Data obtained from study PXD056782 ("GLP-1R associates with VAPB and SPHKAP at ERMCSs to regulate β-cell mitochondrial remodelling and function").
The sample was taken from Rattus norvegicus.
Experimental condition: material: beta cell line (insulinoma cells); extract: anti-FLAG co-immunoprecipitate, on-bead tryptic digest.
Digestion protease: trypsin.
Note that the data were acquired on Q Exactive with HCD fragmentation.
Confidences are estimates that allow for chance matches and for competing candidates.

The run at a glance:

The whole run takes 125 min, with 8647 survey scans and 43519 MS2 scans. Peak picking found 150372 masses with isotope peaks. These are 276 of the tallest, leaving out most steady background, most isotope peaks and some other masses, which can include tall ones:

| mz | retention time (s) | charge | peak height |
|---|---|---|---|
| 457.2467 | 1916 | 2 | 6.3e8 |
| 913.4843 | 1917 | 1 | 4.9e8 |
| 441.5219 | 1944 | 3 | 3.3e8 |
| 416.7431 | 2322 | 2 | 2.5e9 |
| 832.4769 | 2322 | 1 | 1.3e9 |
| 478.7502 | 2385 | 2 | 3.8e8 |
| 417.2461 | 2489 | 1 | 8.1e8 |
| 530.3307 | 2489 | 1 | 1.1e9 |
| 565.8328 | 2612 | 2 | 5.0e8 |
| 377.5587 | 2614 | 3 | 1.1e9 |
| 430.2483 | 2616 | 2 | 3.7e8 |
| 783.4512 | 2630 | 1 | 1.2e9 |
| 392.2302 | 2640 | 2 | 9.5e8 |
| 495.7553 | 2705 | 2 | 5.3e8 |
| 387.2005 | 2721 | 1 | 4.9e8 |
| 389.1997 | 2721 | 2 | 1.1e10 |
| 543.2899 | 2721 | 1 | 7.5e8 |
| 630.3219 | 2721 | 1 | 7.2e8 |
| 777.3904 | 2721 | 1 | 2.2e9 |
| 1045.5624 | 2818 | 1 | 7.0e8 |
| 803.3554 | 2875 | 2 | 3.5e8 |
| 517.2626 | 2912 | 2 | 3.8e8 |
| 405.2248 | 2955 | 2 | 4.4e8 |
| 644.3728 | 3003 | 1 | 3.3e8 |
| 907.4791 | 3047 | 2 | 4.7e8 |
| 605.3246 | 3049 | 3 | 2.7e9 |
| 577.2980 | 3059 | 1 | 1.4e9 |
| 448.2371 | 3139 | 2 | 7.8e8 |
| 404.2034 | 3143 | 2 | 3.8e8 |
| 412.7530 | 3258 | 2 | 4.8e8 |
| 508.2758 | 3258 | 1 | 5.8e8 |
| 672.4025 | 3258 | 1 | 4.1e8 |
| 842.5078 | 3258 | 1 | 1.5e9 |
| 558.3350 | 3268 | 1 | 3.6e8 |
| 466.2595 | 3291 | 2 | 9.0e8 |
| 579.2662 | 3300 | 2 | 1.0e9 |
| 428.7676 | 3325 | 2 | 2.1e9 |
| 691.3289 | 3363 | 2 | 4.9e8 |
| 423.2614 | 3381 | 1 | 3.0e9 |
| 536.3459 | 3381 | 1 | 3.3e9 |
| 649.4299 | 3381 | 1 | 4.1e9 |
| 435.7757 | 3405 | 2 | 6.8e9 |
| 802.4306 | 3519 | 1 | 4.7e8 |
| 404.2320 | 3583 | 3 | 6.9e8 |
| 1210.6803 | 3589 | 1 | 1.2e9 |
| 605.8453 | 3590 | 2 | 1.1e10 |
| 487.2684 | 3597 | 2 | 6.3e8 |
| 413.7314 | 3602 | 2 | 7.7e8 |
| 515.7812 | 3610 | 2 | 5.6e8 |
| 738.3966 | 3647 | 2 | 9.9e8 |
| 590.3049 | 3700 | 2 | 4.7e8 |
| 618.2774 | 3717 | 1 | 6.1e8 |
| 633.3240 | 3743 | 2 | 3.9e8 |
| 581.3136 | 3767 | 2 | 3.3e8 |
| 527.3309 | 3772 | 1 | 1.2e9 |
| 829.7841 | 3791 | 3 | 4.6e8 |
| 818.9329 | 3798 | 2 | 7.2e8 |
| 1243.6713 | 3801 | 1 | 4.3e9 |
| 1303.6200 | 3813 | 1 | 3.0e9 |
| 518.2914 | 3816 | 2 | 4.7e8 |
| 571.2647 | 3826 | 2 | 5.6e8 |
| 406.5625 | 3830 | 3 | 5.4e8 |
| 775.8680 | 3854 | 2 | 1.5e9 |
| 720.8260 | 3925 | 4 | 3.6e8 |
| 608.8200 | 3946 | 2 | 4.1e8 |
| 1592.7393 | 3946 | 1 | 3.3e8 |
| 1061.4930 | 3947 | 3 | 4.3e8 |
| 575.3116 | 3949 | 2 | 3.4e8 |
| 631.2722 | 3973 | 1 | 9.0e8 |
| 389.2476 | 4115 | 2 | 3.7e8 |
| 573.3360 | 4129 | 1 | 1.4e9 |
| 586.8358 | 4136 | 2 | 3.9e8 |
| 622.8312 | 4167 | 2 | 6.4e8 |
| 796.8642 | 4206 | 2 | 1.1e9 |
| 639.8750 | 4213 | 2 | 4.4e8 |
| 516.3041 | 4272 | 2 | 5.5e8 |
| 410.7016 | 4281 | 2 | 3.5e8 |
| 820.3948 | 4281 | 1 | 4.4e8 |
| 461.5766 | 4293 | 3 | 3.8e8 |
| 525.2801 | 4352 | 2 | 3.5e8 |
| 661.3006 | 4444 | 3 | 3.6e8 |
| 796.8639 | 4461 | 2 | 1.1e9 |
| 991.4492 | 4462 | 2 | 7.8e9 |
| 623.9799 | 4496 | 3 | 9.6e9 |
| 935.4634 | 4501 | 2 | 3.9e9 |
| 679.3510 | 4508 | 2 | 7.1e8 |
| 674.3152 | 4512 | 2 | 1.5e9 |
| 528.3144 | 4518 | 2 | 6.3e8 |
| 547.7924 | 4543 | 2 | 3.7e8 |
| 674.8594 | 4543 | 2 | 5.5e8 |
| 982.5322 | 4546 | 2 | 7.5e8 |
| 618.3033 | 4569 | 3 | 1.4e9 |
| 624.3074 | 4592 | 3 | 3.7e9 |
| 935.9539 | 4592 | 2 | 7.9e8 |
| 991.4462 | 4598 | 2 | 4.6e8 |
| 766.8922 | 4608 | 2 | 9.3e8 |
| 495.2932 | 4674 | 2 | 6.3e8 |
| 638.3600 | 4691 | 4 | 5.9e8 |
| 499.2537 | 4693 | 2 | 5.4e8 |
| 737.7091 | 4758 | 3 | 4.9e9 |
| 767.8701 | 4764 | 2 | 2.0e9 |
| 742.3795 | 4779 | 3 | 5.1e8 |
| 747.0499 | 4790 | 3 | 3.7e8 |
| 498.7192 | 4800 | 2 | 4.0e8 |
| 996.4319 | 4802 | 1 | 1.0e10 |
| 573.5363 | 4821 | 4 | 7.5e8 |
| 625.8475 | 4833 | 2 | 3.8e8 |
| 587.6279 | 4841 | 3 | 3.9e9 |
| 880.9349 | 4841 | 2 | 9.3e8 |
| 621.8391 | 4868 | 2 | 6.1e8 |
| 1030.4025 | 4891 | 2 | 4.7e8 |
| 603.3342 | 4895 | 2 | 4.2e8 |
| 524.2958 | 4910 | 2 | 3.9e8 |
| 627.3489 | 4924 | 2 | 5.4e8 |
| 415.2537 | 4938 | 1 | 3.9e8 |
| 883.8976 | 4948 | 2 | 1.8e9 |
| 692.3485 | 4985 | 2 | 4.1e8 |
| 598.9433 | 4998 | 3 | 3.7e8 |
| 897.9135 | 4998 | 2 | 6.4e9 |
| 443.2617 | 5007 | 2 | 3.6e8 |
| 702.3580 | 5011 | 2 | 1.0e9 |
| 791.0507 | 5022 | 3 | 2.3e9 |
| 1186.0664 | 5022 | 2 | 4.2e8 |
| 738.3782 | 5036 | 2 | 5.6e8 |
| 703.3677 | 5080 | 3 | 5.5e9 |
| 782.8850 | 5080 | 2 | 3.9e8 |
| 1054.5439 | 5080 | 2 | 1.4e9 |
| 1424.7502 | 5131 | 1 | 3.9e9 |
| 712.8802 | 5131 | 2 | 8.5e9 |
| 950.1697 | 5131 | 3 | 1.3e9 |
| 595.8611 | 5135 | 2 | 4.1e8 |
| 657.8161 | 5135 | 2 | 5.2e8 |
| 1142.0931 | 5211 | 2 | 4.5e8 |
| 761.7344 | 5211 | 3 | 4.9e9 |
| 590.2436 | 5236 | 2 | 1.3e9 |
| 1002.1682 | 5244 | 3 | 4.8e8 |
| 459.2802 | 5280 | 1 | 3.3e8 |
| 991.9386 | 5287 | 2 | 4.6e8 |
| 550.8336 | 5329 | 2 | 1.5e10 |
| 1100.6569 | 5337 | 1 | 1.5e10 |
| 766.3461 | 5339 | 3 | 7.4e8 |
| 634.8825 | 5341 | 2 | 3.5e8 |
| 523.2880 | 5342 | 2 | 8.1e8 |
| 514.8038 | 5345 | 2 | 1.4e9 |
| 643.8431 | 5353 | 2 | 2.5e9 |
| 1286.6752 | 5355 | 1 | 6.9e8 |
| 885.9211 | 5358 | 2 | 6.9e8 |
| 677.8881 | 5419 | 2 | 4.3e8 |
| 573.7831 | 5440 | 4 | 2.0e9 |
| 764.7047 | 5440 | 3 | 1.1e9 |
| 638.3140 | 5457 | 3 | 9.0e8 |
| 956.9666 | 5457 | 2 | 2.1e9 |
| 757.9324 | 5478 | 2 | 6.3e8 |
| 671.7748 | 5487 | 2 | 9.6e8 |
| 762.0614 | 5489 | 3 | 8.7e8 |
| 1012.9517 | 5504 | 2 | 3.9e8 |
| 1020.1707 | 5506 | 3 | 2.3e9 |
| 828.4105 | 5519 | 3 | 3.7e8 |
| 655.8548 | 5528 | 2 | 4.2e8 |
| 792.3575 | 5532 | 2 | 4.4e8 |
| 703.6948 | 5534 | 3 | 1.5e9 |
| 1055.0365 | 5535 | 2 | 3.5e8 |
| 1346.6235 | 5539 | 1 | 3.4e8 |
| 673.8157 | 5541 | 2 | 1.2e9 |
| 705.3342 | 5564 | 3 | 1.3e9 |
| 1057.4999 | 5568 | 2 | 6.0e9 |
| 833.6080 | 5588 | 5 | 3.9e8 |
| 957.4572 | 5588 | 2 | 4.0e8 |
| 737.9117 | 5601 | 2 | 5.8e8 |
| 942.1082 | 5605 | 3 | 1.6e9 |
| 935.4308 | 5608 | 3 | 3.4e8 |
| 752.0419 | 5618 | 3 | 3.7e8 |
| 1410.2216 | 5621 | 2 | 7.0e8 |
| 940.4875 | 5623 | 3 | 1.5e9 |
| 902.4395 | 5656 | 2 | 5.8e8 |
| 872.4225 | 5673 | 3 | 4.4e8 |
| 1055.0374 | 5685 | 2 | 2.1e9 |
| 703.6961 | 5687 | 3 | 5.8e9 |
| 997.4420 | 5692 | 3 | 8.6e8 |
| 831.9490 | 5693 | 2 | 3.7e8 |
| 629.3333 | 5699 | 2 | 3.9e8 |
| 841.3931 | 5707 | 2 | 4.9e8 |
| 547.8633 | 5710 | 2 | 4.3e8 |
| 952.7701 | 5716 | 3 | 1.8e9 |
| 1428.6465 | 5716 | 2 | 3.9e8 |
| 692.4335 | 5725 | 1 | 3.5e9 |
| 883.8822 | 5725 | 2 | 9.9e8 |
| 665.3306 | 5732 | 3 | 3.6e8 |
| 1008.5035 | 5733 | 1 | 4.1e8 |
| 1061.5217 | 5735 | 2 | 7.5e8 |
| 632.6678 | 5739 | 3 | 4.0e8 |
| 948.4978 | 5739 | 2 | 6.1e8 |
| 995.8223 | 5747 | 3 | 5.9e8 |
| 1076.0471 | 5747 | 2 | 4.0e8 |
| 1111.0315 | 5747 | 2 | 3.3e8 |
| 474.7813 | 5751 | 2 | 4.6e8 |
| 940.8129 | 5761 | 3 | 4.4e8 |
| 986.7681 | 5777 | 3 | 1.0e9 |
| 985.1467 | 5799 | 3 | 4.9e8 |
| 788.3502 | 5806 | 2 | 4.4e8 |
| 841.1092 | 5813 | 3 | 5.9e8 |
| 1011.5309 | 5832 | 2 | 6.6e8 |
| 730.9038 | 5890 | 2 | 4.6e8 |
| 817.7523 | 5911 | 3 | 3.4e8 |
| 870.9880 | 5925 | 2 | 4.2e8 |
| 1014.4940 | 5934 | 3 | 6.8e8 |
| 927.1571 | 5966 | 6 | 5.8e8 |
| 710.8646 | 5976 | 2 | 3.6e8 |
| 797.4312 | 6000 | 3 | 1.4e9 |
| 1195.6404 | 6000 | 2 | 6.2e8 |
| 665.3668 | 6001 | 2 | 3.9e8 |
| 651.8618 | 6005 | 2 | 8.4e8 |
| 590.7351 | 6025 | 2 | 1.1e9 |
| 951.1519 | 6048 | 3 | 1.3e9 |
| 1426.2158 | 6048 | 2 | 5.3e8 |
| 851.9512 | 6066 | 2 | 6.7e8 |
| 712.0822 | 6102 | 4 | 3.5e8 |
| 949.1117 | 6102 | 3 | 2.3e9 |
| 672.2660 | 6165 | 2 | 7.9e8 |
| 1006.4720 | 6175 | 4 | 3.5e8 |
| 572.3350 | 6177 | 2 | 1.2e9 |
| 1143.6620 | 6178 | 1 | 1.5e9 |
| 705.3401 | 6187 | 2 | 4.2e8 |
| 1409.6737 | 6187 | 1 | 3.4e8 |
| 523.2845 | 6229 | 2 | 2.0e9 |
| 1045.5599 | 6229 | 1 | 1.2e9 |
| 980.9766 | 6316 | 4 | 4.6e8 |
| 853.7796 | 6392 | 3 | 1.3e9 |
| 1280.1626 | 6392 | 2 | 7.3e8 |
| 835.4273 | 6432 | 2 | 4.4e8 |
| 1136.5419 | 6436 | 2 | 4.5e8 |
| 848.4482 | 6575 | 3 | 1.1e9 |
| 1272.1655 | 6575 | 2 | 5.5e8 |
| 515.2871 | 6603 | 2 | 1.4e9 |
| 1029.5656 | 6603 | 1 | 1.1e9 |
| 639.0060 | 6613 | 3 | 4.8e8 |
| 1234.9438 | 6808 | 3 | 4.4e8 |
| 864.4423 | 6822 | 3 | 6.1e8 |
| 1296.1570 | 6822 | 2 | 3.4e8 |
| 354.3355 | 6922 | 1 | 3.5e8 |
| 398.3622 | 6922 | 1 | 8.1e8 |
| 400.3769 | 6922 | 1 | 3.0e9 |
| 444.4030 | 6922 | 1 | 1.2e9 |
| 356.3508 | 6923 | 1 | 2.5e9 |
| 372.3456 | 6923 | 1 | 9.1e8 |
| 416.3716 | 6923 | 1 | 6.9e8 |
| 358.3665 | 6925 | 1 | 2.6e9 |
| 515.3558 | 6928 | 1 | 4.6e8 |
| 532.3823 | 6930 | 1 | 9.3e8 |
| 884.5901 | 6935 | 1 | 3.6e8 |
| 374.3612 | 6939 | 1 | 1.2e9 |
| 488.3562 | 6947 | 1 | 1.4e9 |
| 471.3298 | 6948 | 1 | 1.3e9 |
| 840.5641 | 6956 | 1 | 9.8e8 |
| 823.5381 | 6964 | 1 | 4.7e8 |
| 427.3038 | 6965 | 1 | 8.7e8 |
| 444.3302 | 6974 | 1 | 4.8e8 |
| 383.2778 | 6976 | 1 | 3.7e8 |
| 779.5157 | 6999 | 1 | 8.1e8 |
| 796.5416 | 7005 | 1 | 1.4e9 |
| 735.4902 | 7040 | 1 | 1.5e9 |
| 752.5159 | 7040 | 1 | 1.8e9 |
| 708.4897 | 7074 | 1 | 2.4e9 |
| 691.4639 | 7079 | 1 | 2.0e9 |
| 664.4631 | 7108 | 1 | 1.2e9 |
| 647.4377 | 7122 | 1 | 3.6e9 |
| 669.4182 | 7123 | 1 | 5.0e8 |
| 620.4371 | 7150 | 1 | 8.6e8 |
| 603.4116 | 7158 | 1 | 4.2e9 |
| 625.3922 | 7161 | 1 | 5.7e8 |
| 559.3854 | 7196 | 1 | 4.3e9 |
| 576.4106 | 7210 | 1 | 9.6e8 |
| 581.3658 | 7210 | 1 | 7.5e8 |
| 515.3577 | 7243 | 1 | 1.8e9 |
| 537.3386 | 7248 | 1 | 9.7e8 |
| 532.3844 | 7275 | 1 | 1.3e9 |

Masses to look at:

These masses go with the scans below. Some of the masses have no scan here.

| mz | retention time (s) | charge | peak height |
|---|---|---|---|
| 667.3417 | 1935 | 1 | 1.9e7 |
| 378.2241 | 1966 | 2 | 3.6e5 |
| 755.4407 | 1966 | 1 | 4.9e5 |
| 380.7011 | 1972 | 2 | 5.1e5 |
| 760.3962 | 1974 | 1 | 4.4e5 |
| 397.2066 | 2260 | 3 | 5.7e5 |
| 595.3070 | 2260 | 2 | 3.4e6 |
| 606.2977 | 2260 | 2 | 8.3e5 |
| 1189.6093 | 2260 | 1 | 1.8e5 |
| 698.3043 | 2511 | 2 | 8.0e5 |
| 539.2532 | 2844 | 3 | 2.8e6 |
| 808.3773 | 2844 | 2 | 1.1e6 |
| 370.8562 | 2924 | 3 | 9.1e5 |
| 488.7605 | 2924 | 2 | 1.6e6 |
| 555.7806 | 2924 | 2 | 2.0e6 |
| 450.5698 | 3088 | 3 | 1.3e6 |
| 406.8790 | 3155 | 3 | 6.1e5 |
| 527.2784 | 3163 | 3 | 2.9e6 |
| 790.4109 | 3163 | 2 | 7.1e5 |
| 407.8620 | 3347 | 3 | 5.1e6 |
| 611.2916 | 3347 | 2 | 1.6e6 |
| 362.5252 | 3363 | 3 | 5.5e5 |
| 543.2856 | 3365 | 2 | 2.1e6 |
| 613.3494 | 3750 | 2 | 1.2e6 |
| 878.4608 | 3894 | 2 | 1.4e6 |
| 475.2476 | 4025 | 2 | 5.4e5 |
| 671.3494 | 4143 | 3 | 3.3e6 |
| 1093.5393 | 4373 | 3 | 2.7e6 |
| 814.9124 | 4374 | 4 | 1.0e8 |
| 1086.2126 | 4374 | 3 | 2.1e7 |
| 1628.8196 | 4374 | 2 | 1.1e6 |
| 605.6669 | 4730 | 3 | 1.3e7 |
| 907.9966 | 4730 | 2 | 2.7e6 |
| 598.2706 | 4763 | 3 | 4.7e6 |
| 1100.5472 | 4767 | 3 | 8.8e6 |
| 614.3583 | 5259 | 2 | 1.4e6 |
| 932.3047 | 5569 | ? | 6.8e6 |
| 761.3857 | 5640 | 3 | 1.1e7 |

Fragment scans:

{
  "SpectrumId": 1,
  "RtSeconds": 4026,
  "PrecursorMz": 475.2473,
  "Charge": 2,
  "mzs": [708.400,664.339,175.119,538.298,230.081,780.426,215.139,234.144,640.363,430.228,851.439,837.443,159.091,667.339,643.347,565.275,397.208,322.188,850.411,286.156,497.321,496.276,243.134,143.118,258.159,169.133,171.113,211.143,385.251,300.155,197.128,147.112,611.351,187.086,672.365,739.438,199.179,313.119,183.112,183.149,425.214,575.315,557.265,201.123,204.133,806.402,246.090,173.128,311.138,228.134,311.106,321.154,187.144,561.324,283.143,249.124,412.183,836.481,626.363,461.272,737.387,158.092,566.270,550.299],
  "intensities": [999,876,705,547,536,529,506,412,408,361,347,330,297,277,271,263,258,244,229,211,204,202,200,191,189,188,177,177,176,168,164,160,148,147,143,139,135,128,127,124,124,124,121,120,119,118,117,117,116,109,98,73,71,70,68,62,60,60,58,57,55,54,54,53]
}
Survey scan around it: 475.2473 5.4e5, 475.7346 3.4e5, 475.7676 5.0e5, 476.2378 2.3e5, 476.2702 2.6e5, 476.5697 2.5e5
Peptide call: VWVNEFR
Probability correct: 75%
Peak identities: 158.092 y1-NH3, 159.091 immonium W, 175.119 y1, 258.159 a2, 283.143 y4++, 286.156 b2, 322.188 y2, 565.275 y4, 664.339 y5, 850.411 y6

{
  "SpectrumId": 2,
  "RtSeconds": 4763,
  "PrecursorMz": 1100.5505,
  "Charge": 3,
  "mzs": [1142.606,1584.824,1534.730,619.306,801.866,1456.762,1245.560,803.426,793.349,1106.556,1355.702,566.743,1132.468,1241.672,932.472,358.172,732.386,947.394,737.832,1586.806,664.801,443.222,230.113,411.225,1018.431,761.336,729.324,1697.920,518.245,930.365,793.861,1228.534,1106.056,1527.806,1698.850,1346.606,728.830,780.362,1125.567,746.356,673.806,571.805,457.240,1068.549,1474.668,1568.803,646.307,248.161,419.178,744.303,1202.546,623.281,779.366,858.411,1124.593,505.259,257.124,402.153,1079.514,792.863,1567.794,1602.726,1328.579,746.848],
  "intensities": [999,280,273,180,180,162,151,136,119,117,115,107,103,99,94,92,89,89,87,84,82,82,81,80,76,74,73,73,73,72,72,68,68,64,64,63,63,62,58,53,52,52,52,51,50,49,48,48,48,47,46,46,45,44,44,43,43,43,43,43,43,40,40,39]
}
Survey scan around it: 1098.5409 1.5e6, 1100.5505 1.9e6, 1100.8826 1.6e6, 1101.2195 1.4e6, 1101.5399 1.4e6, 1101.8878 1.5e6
Peptide call: [Carbamyl]-HTHVQDGEAGGITQQIGATNVPLEAINEQTK
Probability correct: 85%
Peak identities: 230.113 internal TQ, 248.161 y2, 257.124 internal QQ, 358.172 internal TQQ, 411.225 internal PLEA, 419.178 b3, 505.259 y4, 518.245 b4, 566.743 b11++, 571.805 y10++, 619.306 y5, 623.281 b12++, 646.307 b5, 664.801 b13-H2O++, 673.806 b13++, 728.830 b14-H2O++, 729.324 b14-NH3++, 732.386 y6, 737.832 b14++, 744.303 b6-NH3, 761.336 b6, 792.863 b15-H2O++, 793.349 b15-NH3++, 801.866 b15++, 803.426 y7, 858.411 b16++, 930.365 b8-NH3, 932.472 y8, 947.394 b8, 1018.431 b9, 1079.514 b21++, 1124.593 y10-H2O, 1125.567 y10-NH3, 1132.468 b11, 1142.606 y10, 1228.534 b12-NH3, 1241.672 y11, 1245.560 b12, 1328.579 b13-H2O, 1346.606 b13, 1355.702 y12, 1456.762 y13, 1474.668 b14, 1527.806 y14, 1567.794 y15-NH3, 1568.803 y15-NH3 isotope, 1584.824 y15, 1602.726 b15, 1697.920 y16

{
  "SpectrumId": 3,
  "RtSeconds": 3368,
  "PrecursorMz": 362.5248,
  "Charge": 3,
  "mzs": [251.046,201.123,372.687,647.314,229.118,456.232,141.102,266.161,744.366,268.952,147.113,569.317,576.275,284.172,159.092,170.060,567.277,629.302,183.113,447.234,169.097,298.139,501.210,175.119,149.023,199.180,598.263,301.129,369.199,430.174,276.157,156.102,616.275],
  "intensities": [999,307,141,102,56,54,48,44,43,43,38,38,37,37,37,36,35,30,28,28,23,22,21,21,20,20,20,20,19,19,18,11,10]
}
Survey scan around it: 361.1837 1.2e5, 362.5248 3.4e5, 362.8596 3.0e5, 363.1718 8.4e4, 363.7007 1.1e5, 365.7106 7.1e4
Peptide call: DLLPAEYHK
Probability correct: 99%
Peak identities: 147.113 y1, 201.123 a2, 229.118 b2, 266.161 y2-H2O, 284.172 y2, 298.139 internal PAE, 372.687 y6++, 430.174 internal EYH, 447.234 y3, 501.210 internal AEYH, 576.275 y4, 598.263 internal PAEYH, 629.302 y5-H2O, 647.314 y5, 744.366 y6

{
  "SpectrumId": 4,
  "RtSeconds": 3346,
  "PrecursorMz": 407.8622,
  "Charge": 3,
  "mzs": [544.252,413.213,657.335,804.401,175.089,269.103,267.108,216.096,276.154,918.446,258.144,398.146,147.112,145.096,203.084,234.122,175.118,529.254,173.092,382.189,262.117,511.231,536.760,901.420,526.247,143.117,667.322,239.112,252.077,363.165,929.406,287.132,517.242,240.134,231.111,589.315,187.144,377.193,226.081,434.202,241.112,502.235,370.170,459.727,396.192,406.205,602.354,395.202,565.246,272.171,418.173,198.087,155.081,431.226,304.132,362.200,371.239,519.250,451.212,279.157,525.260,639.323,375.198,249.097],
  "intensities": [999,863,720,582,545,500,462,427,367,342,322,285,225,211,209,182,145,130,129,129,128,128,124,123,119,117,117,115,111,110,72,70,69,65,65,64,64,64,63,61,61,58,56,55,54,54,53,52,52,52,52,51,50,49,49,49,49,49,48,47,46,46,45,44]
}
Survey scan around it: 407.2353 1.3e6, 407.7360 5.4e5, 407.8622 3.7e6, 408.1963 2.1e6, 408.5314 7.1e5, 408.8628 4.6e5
Peptide call: MATNFLMHEK
Probability correct: 99%
Peak identities: 145.096 internal AT-CO, 147.112 y1, 155.081 internal AT-H2O, 173.092 internal AT, 175.089 a2, 198.087 internal TN-H2O, 203.084 b2, 216.096 internal TN, 234.122 internal NF-CO, 239.112 internal HE-CO, 241.112 internal MH-CO, 249.097 internal HE-H2O, 258.144 y2-H2O, 262.117 internal NF, 267.108 internal HE, 269.103 internal MH, 276.154 y2, 287.132 internal ATN, 304.132 b3, 363.165 internal TNF, 375.198 internal NFL, 382.189 internal LMH, 395.202 y3-H2O, 398.146 internal MHE, 413.213 y3, 418.173 b4, 434.202 internal ATNF, 451.212 y7-NH3++, 459.727 y7++, 511.231 internal LMHE, 526.247 y4-H2O, 529.254 internal FLMH, 536.760 y9-H2O++, 544.252 y4, 565.246 b5, 639.323 y5-H2O, 657.335 y5, 804.401 y6, 901.420 y7-NH3, 918.446 y7

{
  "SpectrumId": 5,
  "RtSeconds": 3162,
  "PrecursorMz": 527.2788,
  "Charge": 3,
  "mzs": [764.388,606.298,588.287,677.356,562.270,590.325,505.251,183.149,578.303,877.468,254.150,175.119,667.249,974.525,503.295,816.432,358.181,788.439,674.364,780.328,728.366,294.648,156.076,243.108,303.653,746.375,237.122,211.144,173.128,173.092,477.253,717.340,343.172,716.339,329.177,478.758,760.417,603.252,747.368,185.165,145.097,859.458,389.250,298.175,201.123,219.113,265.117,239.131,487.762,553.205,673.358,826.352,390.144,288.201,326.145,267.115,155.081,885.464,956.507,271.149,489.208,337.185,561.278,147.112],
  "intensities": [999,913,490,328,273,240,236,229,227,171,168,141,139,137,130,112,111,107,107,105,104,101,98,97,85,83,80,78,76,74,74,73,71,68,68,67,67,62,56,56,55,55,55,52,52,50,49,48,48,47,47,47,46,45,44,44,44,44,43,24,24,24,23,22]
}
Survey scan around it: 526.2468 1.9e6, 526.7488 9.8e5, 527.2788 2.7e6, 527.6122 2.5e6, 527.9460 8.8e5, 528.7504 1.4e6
Peptide call: RNSFTPLSSSNTIR
Probability correct: 99%
Peak identities: 173.128 internal LS-CO, 175.119 y1, 183.149 internal PL-CO, 201.123 internal LS, 211.144 internal PL, 271.149 b2, 288.201 y2, 294.648 b5-H2O++, 298.175 internal PLS, 303.653 b5++, 343.172 b6-H2O++, 358.181 b3, 389.250 y3, 477.253 a4, 478.758 y9-H2O++, 487.762 y9++, 503.295 y4, 505.251 b4, 578.303 a5, 588.287 b5-H2O, 590.325 y5, 606.298 b5, 677.356 y6, 746.375 y7-H2O, 747.368 y7-NH3, 764.388 y7, 788.439 a7, 816.432 b7, 859.458 y8-H2O, 877.468 y8, 885.464 b8-H2O, 956.507 y9-H2O, 974.525 y9

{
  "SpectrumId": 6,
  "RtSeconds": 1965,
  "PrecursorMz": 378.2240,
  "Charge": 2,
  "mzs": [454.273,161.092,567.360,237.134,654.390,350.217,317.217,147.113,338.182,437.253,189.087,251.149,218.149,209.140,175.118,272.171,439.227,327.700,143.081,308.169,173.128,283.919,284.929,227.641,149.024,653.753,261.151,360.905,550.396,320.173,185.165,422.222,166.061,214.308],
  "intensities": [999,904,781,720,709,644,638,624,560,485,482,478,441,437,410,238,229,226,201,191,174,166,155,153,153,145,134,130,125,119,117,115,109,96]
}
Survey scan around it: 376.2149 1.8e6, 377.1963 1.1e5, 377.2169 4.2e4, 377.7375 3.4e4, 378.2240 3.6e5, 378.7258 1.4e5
Peptide call: TSLHVAK
Probability correct: 99%
Peak identities: 147.113 y1, 161.092 a2, 189.087 b2, 209.140 internal HV-CO, 218.149 y2, 227.641 y4++, 237.134 internal HV, 251.149 internal LH, 308.169 internal HVA, 317.217 y3, 320.173 internal SLH-H2O, 327.700 y6++, 338.182 internal SLH, 350.217 internal LHV, 437.253 y4-NH3, 439.227 b4, 454.273 y4, 567.360 y5, 654.390 y6

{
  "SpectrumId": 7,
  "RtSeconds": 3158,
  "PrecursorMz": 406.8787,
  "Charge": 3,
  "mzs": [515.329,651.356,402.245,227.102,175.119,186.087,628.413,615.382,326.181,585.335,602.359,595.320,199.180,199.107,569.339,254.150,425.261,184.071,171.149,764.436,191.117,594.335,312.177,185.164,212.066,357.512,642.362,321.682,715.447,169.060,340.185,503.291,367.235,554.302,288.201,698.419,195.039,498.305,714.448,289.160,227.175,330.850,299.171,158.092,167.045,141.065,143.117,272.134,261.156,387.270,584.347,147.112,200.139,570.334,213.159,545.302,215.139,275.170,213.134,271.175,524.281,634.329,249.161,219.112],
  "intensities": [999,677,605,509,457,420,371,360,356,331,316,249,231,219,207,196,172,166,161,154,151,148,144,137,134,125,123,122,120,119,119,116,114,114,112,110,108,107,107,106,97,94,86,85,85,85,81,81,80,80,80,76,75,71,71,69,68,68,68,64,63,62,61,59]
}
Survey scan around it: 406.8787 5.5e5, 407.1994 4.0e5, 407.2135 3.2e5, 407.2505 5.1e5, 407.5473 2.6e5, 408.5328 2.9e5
Peptide call: NNPEIPELHR
Probability correct: 99%
Peak identities: 158.092 y1-NH3, 175.119 y1, 212.066 b2-NH3, 213.134 y3++, 312.177 y2, 326.181 y5++, 330.850 y8+++, 340.185 internal PEI, 425.261 y3, 554.302 y4, 634.329 y5-NH3, 651.356 y5, 764.436 y6

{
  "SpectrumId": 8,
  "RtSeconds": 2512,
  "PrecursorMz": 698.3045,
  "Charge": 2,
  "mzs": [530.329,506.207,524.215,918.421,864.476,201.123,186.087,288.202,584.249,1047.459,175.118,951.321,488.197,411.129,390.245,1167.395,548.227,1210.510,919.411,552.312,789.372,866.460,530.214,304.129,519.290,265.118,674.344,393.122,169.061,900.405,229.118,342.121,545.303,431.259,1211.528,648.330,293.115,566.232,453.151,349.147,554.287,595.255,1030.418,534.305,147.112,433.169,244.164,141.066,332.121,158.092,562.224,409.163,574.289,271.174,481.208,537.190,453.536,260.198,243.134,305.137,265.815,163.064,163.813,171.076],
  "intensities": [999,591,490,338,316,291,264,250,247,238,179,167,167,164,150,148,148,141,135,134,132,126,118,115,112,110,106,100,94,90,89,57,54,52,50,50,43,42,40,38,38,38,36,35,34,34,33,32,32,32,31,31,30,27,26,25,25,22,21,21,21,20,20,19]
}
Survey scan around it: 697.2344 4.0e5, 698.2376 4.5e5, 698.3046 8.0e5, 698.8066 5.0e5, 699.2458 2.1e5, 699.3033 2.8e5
Peptide call: ANYEEDENGNIK
Probability correct: 99%
Peak identities: 147.112 y1, 158.092 a2, 169.061 b2-NH3, 186.087 b2, 260.198 y2, 332.121 b3-NH3, 349.147 b3, 431.259 y4, 545.303 y5, 674.344 y6, 789.372 y7, 900.405 y8-H2O, 918.421 y8, 1030.418 y9-NH3, 1047.459 y9, 1210.510 y10

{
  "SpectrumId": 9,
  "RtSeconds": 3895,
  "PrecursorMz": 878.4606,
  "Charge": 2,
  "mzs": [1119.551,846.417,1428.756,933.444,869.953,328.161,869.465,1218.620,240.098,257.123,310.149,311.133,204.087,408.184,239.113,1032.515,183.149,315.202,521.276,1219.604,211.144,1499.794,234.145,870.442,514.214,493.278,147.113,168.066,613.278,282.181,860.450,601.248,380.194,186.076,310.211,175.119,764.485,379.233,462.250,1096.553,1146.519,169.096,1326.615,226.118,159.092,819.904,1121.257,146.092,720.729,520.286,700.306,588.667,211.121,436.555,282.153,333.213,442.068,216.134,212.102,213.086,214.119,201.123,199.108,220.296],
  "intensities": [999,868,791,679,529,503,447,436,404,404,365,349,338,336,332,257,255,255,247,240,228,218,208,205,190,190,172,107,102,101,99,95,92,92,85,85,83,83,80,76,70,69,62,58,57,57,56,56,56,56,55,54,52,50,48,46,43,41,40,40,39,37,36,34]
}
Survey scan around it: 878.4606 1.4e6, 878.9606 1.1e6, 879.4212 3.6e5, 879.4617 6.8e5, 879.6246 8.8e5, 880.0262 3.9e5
Peptide call: QQAPLVSVSPASEEVSK
Probability correct: 99%
Peak identities: 147.113 y1, 169.096 internal AP, 183.149 internal PL-CO, 211.144 internal PL, 216.134 y2-H2O, 234.145 y2, 239.113 b2-H2O, 240.098 b2-NH3, 257.123 b2, 282.181 internal APL, 310.149 b3-H2O, 310.211 internal PLV, 311.133 b3-NH3, 315.202 y3-H2O, 328.161 b3, 333.213 y3, 408.184 b4-NH3, 462.250 y4, 514.214 internal PASEE, 520.286 b5-H2O, 521.276 b5-NH3, 613.278 internal PASEEV, 846.417 y8, 869.953 precursor-NH3++, 933.444 y9, 1032.515 y10, 1119.551 y11, 1218.620 y12, 1428.756 y14, 1499.794 y15

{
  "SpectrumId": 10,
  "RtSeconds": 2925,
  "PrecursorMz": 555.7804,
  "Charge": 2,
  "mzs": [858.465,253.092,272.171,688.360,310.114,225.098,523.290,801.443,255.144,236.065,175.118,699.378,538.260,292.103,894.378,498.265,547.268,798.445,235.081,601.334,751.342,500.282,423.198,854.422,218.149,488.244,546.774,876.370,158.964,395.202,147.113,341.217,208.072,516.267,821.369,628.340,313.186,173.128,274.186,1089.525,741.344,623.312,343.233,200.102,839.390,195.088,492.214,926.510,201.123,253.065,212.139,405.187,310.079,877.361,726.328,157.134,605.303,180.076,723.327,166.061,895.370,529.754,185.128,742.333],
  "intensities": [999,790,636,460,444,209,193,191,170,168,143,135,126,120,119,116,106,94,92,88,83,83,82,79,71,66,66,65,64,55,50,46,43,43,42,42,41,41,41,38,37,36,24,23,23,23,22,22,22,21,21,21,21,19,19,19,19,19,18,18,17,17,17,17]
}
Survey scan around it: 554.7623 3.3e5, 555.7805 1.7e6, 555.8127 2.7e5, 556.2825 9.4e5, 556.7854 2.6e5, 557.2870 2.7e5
Peptide call: DHGISLSEPR
Probability correct: 99%
Peak identities: 173.128 internal IS-CO, 175.118 y1, 195.088 internal HG, 201.123 internal IS, 225.098 a2, 235.081 b2-H2O, 253.092 b2, 255.144 y2-NH3, 272.171 y2, 292.103 b3-H2O, 310.114 b3, 395.202 a4, 405.187 b4-H2O, 423.198 b4, 488.244 y4, 492.214 b5-H2O, 498.265 y9++, 546.774 precursor-H2O++, 547.268 precursor-NH3++, 601.334 y5, 605.303 b6-H2O, 623.312 b6, 688.360 y6, 801.443 y7, 821.369 b8-H2O, 839.390 b8, 858.465 y8

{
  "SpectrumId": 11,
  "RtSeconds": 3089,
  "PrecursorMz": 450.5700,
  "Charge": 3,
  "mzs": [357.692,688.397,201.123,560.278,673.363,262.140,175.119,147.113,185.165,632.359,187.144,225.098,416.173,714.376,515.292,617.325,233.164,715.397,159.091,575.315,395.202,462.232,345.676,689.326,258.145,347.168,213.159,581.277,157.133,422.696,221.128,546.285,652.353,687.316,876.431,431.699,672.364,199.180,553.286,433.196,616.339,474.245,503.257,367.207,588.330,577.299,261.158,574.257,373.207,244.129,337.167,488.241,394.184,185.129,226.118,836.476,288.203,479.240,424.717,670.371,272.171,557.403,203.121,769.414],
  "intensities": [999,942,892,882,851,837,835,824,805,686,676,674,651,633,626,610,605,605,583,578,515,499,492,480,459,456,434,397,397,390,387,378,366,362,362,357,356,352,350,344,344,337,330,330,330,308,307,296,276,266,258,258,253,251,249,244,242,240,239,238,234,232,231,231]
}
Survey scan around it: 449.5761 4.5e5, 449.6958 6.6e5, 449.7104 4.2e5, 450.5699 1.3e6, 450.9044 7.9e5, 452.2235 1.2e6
Peptide call: HSGLWHSGLIDK
Probability correct: 99%
Peak identities: 147.113 y1, 159.091 immonium W, 225.098 b2, 244.129 y2-H2O, 258.145 internal SGL, 262.140 y2, 367.207 a4, 394.184 b7-H2O++, 395.202 b4, 422.696 b8-H2O++, 431.699 b8++, 479.240 b9-H2O++, 488.241 b9++, 553.286 a5, 581.277 b5, 632.359 y6, 769.414 y7

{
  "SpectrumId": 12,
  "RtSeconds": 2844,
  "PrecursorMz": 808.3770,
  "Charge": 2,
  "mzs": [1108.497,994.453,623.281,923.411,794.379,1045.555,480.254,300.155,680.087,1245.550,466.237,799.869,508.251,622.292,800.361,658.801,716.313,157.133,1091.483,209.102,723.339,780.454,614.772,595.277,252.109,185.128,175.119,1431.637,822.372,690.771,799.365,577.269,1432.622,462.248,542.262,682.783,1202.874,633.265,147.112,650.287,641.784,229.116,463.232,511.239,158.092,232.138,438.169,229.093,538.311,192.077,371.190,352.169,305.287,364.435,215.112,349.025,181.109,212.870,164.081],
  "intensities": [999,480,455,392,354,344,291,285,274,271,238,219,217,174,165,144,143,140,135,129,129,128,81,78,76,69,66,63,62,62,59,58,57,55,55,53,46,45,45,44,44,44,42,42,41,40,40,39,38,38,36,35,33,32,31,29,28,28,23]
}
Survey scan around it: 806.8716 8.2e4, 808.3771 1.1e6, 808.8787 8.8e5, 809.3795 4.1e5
Peptide call: AIDAHNAEAQESFGR
Probability correct: 99%
Peak identities: 157.133 a2, 158.092 y1-NH3, 175.119 y1, 181.109 internal AH-CO, 185.128 b2, 209.102 internal AH, 215.112 y2-NH3, 229.116 internal ID, 232.138 y2, 252.109 internal HN, 300.155 b3, 371.190 b4, 438.169 internal DAHN, 466.237 y4, 480.254 a5, 508.251 b5, 511.239 b10++, 577.269 y5-H2O, 595.277 y5, 614.772 y11-NH3++, 622.292 b6, 623.281 y11++, 650.287 y12-NH3++, 658.801 y12++, 716.313 y13++, 723.339 y6, 794.379 y7, 799.365 precursor-H2O++, 799.869 precursor-NH3++, 822.372 b8, 923.411 y8, 994.453 y9, 1091.483 y10-NH3, 1108.497 y10, 1245.550 y11, 1431.637 y13

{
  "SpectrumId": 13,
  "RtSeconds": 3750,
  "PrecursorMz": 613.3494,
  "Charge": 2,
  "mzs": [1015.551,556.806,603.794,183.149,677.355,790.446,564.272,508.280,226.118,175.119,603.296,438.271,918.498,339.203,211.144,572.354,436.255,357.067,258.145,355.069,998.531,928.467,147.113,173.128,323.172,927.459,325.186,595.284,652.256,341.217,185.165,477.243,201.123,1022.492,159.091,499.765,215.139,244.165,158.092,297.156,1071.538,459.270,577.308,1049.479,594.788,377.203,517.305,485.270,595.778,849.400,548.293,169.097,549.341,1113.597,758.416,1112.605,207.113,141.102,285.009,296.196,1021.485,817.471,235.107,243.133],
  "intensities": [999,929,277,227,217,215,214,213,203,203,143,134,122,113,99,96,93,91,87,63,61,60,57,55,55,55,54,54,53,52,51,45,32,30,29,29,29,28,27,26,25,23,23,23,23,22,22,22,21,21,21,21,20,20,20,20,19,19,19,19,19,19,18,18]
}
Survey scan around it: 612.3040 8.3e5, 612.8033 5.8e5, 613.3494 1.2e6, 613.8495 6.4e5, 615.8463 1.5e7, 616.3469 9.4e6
Peptide call: LPPQLLSTSNR
Probability correct: 99%
Peak identities: 158.092 y1-NH3, 173.128 internal LS-CO, 175.119 y1, 183.149 a2, 201.123 internal LS, 211.144 b2, 226.118 internal PQ, 323.172 internal PPQ, 339.203 internal PQL, 436.255 b4, 477.243 y4, 499.765 y9-NH3++, 508.280 y9++, 548.293 y10-NH3++, 549.341 b5, 556.806 y10++, 564.272 y5, 677.355 y6, 790.446 y7, 918.498 y8, 998.531 y9-NH3, 1015.551 y9, 1112.605 y10

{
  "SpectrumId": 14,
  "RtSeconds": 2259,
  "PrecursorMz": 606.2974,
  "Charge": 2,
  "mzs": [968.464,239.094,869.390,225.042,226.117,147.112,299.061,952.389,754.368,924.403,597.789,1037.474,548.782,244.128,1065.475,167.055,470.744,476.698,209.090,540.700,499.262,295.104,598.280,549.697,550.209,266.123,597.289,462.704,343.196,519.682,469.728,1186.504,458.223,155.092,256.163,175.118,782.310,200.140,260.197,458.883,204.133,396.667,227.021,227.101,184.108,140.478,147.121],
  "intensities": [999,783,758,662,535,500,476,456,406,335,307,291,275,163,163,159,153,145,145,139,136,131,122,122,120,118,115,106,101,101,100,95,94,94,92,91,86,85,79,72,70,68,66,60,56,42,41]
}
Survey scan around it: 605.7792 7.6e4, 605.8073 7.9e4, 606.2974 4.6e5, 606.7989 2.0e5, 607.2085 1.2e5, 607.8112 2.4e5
Peptide call: DKVDETGNALK with a sodium ion in place of a proton (+21.982 Da); the site is not settled
Probability correct: 90%
Peak identities: 147.112 y1, 226.117 b2-H2O, 227.101 b2-NH3, 244.128 b2, 260.197 y2, 343.196 b3, 458.223 b4, 476.698 b9++, 548.782 y10++, 597.289 precursor-H2O++, 597.789 precursor-NH3++, 754.368 y7, 869.390 y8, 924.403 a9, 952.389 b9, 968.464 y9, 1065.475 b10

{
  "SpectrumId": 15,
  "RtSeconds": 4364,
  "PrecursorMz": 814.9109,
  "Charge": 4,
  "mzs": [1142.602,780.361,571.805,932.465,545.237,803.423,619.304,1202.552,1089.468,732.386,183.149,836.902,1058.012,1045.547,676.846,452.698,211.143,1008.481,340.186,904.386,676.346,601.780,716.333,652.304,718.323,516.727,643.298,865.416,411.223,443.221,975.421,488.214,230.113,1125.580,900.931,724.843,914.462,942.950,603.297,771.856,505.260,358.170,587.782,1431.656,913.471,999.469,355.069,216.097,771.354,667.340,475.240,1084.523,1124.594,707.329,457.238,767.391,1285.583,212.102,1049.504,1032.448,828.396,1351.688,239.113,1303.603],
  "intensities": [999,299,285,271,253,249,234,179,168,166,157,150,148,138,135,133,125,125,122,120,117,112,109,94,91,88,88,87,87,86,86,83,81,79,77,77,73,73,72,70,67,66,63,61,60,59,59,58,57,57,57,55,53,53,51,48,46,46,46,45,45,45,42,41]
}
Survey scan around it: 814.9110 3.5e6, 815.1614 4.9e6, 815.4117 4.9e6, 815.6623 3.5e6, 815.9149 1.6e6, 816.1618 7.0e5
Against scan 2, this peptide measures about 43.02 Da lighter. Recurring here: scan 2's y4, y5, y6, y7, y8, y10 and y10++. Moved by the same mass: that scan's b4 to 475.240, b5 to 603.297, b6 to 718.323, b8 to 904.386, b9 to 975.421.
Peptide call: HTHVQDGEAGGITQQIGATNVPLEAINEQTK
Probability correct: 99%
Peak identities: 183.149 internal PL-CO, 211.143 internal PL, 212.102 internal TQ-H2O, 216.097 internal TN, 230.113 internal TQ, 239.113 b2, 340.186 internal PLE, 358.170 internal TQQ, 411.223 internal PLEA, 452.698 b8++, 475.240 b4, 488.214 b9++, 505.260 y4, 516.727 b10++, 545.237 b11++, 571.805 y10++, 601.780 b12++, 603.297 b5, 619.304 y5, 643.298 b13-H2O++, 652.304 b13++, 707.329 b14-H2O++, 716.333 b14++, 718.323 b6, 732.386 y6, 771.354 b15-H2O++, 771.856 b15-H2O++ isotope, 780.361 b15++, 803.423 y7, 828.396 b16-NH3++, 836.902 b16++, 865.416 b17++, 900.931 b18++, 904.386 b8, 914.462 y8-H2O, 932.465 y8, 942.950 b19-NH3++, 975.421 b9, 999.469 b20-H2O++, 1008.481 b20++, 1032.448 b10, 1045.547 y9, 1049.504 b21-NH3++, 1058.012 b21++, 1089.468 b11, 1124.594 y10-H2O, 1125.580 y10-NH3, 1142.602 y10, 1202.552 b12, 1285.583 b13-H2O, 1303.603 b13, 1431.656 b14

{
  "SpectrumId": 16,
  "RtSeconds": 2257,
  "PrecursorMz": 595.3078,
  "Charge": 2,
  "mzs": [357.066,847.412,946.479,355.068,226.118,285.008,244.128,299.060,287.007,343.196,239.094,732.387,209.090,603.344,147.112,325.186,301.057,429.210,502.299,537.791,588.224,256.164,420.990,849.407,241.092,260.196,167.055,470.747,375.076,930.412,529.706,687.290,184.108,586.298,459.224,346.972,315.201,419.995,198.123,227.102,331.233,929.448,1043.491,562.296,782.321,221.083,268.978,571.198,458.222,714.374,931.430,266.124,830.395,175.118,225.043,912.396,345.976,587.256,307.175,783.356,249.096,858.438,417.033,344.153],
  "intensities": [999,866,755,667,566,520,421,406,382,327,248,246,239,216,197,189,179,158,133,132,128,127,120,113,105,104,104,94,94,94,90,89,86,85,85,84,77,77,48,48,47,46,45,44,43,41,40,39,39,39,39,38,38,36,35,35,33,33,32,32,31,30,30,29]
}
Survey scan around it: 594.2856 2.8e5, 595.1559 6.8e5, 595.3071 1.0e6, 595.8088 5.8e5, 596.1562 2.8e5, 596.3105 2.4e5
Compared with scan 14, the neutral mass is about 21.98 Da lighter. The peaks in common include that scan's b2, b3, b4, y1 and y2. Shifted by that mass: scan 14's b9 to 930.412, b10 to 1043.491, y7 to 732.387, y8 to 847.412, y9 to 946.479.
Peptide call: DKVDETGNALK
Probability correct: 99%
Peak identities: 147.112 y1, 226.118 b2-H2O, 227.102 b2-NH3, 244.128 b2, 260.196 y2, 315.201 a3, 325.186 b3-H2O, 331.233 y3, 343.196 b3, 344.153 internal TGNA, 458.222 b4, 502.299 y5, 537.791 y10++, 586.298 precursor-H2O++, 603.344 y6, 714.374 y7-H2O, 732.387 y7, 830.395 y8-NH3, 847.412 y8, 912.396 b9-H2O, 929.448 y9-NH3, 930.412 b9, 946.479 y9, 1043.491 b10

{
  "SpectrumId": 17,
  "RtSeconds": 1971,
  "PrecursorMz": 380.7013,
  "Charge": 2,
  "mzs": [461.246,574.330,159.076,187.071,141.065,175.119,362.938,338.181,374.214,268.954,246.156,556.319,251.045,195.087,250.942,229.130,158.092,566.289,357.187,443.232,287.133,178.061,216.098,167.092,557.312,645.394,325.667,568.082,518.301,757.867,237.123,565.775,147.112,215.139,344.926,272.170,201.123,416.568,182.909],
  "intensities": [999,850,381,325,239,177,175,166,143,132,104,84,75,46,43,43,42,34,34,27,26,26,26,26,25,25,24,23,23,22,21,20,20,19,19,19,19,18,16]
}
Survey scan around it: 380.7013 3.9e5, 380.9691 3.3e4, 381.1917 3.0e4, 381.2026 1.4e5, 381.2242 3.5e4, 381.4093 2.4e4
Peptide call: GELSQAR
Probability correct: 98%
Peak identities: 158.092 y1-NH3, 159.076 a2, 175.119 y1, 187.071 b2, 201.123 internal LS, 216.098 internal SQ, 229.130 y2-NH3, 246.156 y2, 287.133 internal SQA, 357.187 y3-NH3, 374.214 y3, 443.232 y4-H2O, 461.246 y4, 556.319 y5-H2O, 574.330 y5

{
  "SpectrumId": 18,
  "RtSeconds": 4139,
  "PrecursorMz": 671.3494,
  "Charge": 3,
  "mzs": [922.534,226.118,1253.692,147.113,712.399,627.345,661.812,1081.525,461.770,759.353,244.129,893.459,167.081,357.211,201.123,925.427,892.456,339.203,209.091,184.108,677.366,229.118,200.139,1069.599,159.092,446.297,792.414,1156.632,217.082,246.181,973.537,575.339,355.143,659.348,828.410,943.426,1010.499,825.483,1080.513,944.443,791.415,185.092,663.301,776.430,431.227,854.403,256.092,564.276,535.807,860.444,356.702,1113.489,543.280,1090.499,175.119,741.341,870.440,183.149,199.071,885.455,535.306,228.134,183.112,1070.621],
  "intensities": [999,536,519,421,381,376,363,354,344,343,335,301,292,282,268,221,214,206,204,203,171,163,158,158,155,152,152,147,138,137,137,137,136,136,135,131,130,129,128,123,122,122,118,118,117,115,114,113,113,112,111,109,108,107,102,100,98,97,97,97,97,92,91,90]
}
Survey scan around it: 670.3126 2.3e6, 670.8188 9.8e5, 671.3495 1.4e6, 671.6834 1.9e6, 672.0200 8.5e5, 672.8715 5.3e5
Peptide call: DKIDASEPSFPLHESIVK
Probability correct: 99%
Peak identities: 147.113 y1, 167.081 internal PS-H2O, 183.112 internal SI-H2O, 185.092 internal PS, 199.071 internal SE-H2O, 201.123 internal SI, 217.082 internal SE, 226.118 b2-H2O, 229.118 internal ID, 244.129 b2, 246.181 y2, 339.203 b3-H2O, 356.702 y6++, 357.211 b3, 446.297 y4, 461.770 y8++, 535.306 y9++, 535.807 y9++ isotope, 543.280 b5, 564.276 internal PLHES, 575.339 y5, 627.345 y11++, 712.399 y6, 741.341 b7-H2O, 759.353 b7, 825.483 y7, 828.410 y15++, 922.534 y8, 925.427 b9-H2O, 943.426 b9, 1069.599 y9, 1090.499 b10, 1156.632 y10, 1253.692 y11

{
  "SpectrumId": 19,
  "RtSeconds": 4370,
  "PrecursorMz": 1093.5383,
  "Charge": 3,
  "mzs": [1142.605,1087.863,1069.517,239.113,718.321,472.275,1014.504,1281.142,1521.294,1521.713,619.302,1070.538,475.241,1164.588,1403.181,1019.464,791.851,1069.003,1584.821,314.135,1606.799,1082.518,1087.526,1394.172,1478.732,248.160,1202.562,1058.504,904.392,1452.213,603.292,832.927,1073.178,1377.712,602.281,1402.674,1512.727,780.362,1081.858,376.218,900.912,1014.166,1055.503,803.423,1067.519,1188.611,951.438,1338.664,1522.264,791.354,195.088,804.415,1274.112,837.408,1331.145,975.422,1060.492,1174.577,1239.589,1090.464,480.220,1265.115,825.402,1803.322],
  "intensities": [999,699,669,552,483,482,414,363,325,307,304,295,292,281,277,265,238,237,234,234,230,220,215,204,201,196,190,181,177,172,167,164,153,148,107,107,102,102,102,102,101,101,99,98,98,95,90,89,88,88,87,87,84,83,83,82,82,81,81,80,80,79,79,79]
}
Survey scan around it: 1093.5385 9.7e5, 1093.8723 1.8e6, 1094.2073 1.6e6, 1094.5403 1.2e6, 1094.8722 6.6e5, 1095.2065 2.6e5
Compared with scan 15, this peptide measures about 21.98 Da heavier. The peaks in common include scan 15's b5, b6, b8, b9, b12, b15++, y5 and y7. Moved by the same mass: that scan's y9 to 1067.519, y10 to 1164.588.
Peptide call: HTHVQDGEAGGITQQIGATNVPLEAINEQTK, carrying a sodium ion in place of a proton (+21.982 Da) at an undetermined site
Probability correct: 90%
Peak identities: 239.113 b2, 248.160 y2, 376.218 y3, 475.241 b4, 480.220 internal HVQD, 602.281 y5-NH3, 603.292 b5, 619.302 y5, 718.321 b6, 780.362 b15++, 803.423 y7, 904.392 b8, 975.422 b9, 1014.166 y29+++, 1067.519 y9, 1087.526 precursor-H2O+++, 1087.863 precursor-NH3+++, 1164.588 y10, 1202.562 b12, 1265.115 b25-H2O++, 1274.112 b25++, 1281.142 y25++, 1338.664 y26++, 1377.712 y12, 1394.172 y27-NH3++, 1402.674 y27++, 1403.181 y27++ isotope, 1452.213 b28++, 1478.732 y13, 1606.799 y15

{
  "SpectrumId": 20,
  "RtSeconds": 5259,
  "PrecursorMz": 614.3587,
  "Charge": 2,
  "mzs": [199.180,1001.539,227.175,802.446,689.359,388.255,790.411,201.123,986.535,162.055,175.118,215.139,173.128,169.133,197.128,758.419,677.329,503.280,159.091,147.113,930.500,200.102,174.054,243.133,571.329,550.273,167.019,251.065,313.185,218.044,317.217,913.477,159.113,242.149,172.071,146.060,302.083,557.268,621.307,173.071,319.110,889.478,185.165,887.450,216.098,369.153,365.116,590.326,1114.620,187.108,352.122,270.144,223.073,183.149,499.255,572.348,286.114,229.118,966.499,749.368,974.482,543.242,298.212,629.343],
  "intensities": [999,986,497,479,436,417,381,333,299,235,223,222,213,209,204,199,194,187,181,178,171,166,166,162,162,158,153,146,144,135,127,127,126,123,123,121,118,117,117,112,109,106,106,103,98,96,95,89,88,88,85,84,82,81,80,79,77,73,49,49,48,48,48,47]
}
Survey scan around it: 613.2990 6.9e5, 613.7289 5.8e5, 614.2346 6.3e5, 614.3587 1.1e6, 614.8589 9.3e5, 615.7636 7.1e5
Peptide call: IIAQLWDAGIK
Probability correct: 99%
Peak identities: 147.113 y1, 159.091 immonium W, 199.180 a2, 200.102 internal AQ, 227.175 b2, 242.149 internal QL, 298.212 b3, 313.185 internal IAQ, 317.217 y3, 388.255 y4, 503.280 y5, 689.359 y6, 802.446 y7, 913.477 y8-NH3, 930.500 y8, 1001.539 y9, 1114.620 y10

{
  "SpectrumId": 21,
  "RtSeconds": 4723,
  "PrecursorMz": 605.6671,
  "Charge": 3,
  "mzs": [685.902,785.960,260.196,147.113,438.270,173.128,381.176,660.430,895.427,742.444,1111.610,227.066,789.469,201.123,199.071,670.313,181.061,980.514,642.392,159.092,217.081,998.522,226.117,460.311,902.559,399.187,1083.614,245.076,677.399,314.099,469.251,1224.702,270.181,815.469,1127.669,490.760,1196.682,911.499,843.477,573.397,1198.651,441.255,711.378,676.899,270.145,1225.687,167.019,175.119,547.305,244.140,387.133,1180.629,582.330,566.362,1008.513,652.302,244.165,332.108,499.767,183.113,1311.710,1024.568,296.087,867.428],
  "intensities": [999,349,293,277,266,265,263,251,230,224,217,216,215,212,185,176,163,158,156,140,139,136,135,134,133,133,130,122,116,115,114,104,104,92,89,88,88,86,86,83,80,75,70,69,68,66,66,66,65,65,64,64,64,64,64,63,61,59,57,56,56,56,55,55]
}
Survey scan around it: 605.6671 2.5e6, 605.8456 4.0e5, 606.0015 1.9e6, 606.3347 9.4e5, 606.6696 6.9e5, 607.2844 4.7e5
Peptide call: EDSLSRPQLESLSIIK
Probability correct: 99%
Peak identities: 147.113 y1, 173.128 internal SL-CO, 183.113 internal SL-H2O, 201.123 internal SL, 217.081 a2, 226.117 internal PQ, 227.066 b2-H2O, 244.140 internal SR, 245.076 b2, 260.196 y2, 314.099 b3-H2O, 332.108 b3, 460.311 y4, 469.251 internal SRPQ, 573.397 y5, 642.392 y11++, 660.430 y6, 670.313 b6-H2O, 676.899 y12-H2O++, 685.902 y12++, 742.444 y13++, 785.960 y14++, 789.469 y7, 843.477 y15++, 895.427 b8-H2O, 902.559 y8, 1008.513 b9-H2O, 1127.669 y10

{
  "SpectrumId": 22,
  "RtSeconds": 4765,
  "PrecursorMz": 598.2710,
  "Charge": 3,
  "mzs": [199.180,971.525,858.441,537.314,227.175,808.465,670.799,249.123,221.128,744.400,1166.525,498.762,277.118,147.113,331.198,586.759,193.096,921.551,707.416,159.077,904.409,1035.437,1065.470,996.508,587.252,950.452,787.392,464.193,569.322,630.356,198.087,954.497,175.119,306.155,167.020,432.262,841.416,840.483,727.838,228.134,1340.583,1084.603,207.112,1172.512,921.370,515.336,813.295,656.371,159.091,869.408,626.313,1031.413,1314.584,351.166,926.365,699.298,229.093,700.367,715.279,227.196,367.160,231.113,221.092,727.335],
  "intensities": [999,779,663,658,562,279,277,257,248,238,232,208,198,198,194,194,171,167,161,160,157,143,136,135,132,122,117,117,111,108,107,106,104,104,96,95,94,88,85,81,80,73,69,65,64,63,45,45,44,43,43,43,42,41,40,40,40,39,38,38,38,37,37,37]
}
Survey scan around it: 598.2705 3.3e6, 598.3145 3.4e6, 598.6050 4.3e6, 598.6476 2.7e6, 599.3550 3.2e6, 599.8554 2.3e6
Peptide call: ASGYTFTDYAM[Oxidation]HWVK
Probability correct: 90%
Peak identities: 147.113 y1, 159.077 b2, 159.091 immonium W, 198.087 b3-H2O, 432.262 y3, 569.322 y4, 787.392 y6, 950.452 y7, 1065.470 y8, 1166.525 y9

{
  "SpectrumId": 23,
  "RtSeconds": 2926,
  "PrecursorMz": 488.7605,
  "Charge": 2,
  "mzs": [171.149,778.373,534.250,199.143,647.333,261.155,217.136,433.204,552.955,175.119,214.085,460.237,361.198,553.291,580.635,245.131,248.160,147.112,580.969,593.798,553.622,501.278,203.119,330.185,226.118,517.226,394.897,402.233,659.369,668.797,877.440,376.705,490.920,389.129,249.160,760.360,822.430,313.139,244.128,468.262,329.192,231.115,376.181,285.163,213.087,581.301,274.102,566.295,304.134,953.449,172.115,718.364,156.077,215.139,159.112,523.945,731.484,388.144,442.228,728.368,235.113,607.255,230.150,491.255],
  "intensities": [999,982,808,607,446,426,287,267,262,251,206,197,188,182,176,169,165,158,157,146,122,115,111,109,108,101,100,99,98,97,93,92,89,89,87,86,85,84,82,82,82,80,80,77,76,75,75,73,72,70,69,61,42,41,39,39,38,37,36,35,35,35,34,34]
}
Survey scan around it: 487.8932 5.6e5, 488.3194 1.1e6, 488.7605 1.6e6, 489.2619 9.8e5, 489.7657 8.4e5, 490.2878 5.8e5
Peptide call: VVMITGDNK
Probability correct: 99%
Peak identities: 147.112 y1, 171.149 a2, 199.143 b2, 203.119 internal VM-CO, 215.139 internal IT, 217.136 internal MI-CO, 231.115 internal VM, 244.128 y2-NH3, 245.131 internal MI, 261.155 y2, 274.102 internal TGD, 330.185 b3, 376.181 y3, 388.144 internal TGDN, 433.204 y4, 517.226 y5-NH3, 534.250 y5, 647.333 y6, 760.360 y7-H2O, 778.373 y7, 877.440 y8

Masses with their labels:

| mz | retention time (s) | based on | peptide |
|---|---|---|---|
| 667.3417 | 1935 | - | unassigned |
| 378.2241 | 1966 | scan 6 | TSLHVAK |
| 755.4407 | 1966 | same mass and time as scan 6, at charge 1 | TSLHVAK |
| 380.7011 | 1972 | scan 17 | GELSQAR |
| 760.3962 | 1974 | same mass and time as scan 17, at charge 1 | GELSQAR |
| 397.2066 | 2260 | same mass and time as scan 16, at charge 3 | DKVDETGNALK |
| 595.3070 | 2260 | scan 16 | DKVDETGNALK |
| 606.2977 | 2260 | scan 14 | DKVDETGNALK, carrying a sodium ion in place of a proton (+21.982 Da) at an undetermined site |
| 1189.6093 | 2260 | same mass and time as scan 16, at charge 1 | DKVDETGNALK |
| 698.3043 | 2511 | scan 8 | ANYEEDENGNIK |
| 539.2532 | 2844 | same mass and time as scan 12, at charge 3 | AIDAHNAEAQESFGR |
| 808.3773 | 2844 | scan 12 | AIDAHNAEAQESFGR |
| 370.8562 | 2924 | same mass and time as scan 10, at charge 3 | DHGISLSEPR |
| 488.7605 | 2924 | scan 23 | VVMITGDNK |
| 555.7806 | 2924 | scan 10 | DHGISLSEPR |
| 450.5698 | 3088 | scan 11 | HSGLWHSGLIDK |
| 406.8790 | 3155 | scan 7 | NNPEIPELHR |
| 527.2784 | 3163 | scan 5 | RNSFTPLSSSNTIR |
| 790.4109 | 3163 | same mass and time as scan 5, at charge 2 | RNSFTPLSSSNTIR |
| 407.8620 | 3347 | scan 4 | MATNFLMHEK |
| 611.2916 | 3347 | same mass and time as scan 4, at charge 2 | MATNFLMHEK |
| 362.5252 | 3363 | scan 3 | DLLPAEYHK |
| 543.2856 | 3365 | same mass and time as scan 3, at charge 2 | DLLPAEYHK |
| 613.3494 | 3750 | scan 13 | LPPQLLSTSNR |
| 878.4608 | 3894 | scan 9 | QQAPLVSVSPASEEVSK |
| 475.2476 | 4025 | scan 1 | VWVNEFR (uncertain) |
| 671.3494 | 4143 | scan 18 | DKIDASEPSFPLHESIVK |
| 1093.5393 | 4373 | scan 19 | HTHVQDGEAGGITQQIGATNVPLEAINEQTK + a sodium ion in place of a proton (+21.982 Da) (site open) |
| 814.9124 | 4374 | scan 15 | HTHVQDGEAGGITQQIGATNVPLEAINEQTK |
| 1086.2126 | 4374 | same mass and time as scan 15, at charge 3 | HTHVQDGEAGGITQQIGATNVPLEAINEQTK |
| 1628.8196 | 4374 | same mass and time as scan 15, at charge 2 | HTHVQDGEAGGITQQIGATNVPLEAINEQTK |
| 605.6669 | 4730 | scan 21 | EDSLSRPQLESLSIIK |
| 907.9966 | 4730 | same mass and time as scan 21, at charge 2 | EDSLSRPQLESLSIIK |
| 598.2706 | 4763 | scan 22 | ASGYTFTDYAM[Oxidation]HWVK |
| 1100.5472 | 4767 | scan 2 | [Carbamyl]-HTHVQDGEAGGITQQIGATNVPLEAINEQTK |
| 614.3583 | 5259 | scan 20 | IIAQLWDAGIK |
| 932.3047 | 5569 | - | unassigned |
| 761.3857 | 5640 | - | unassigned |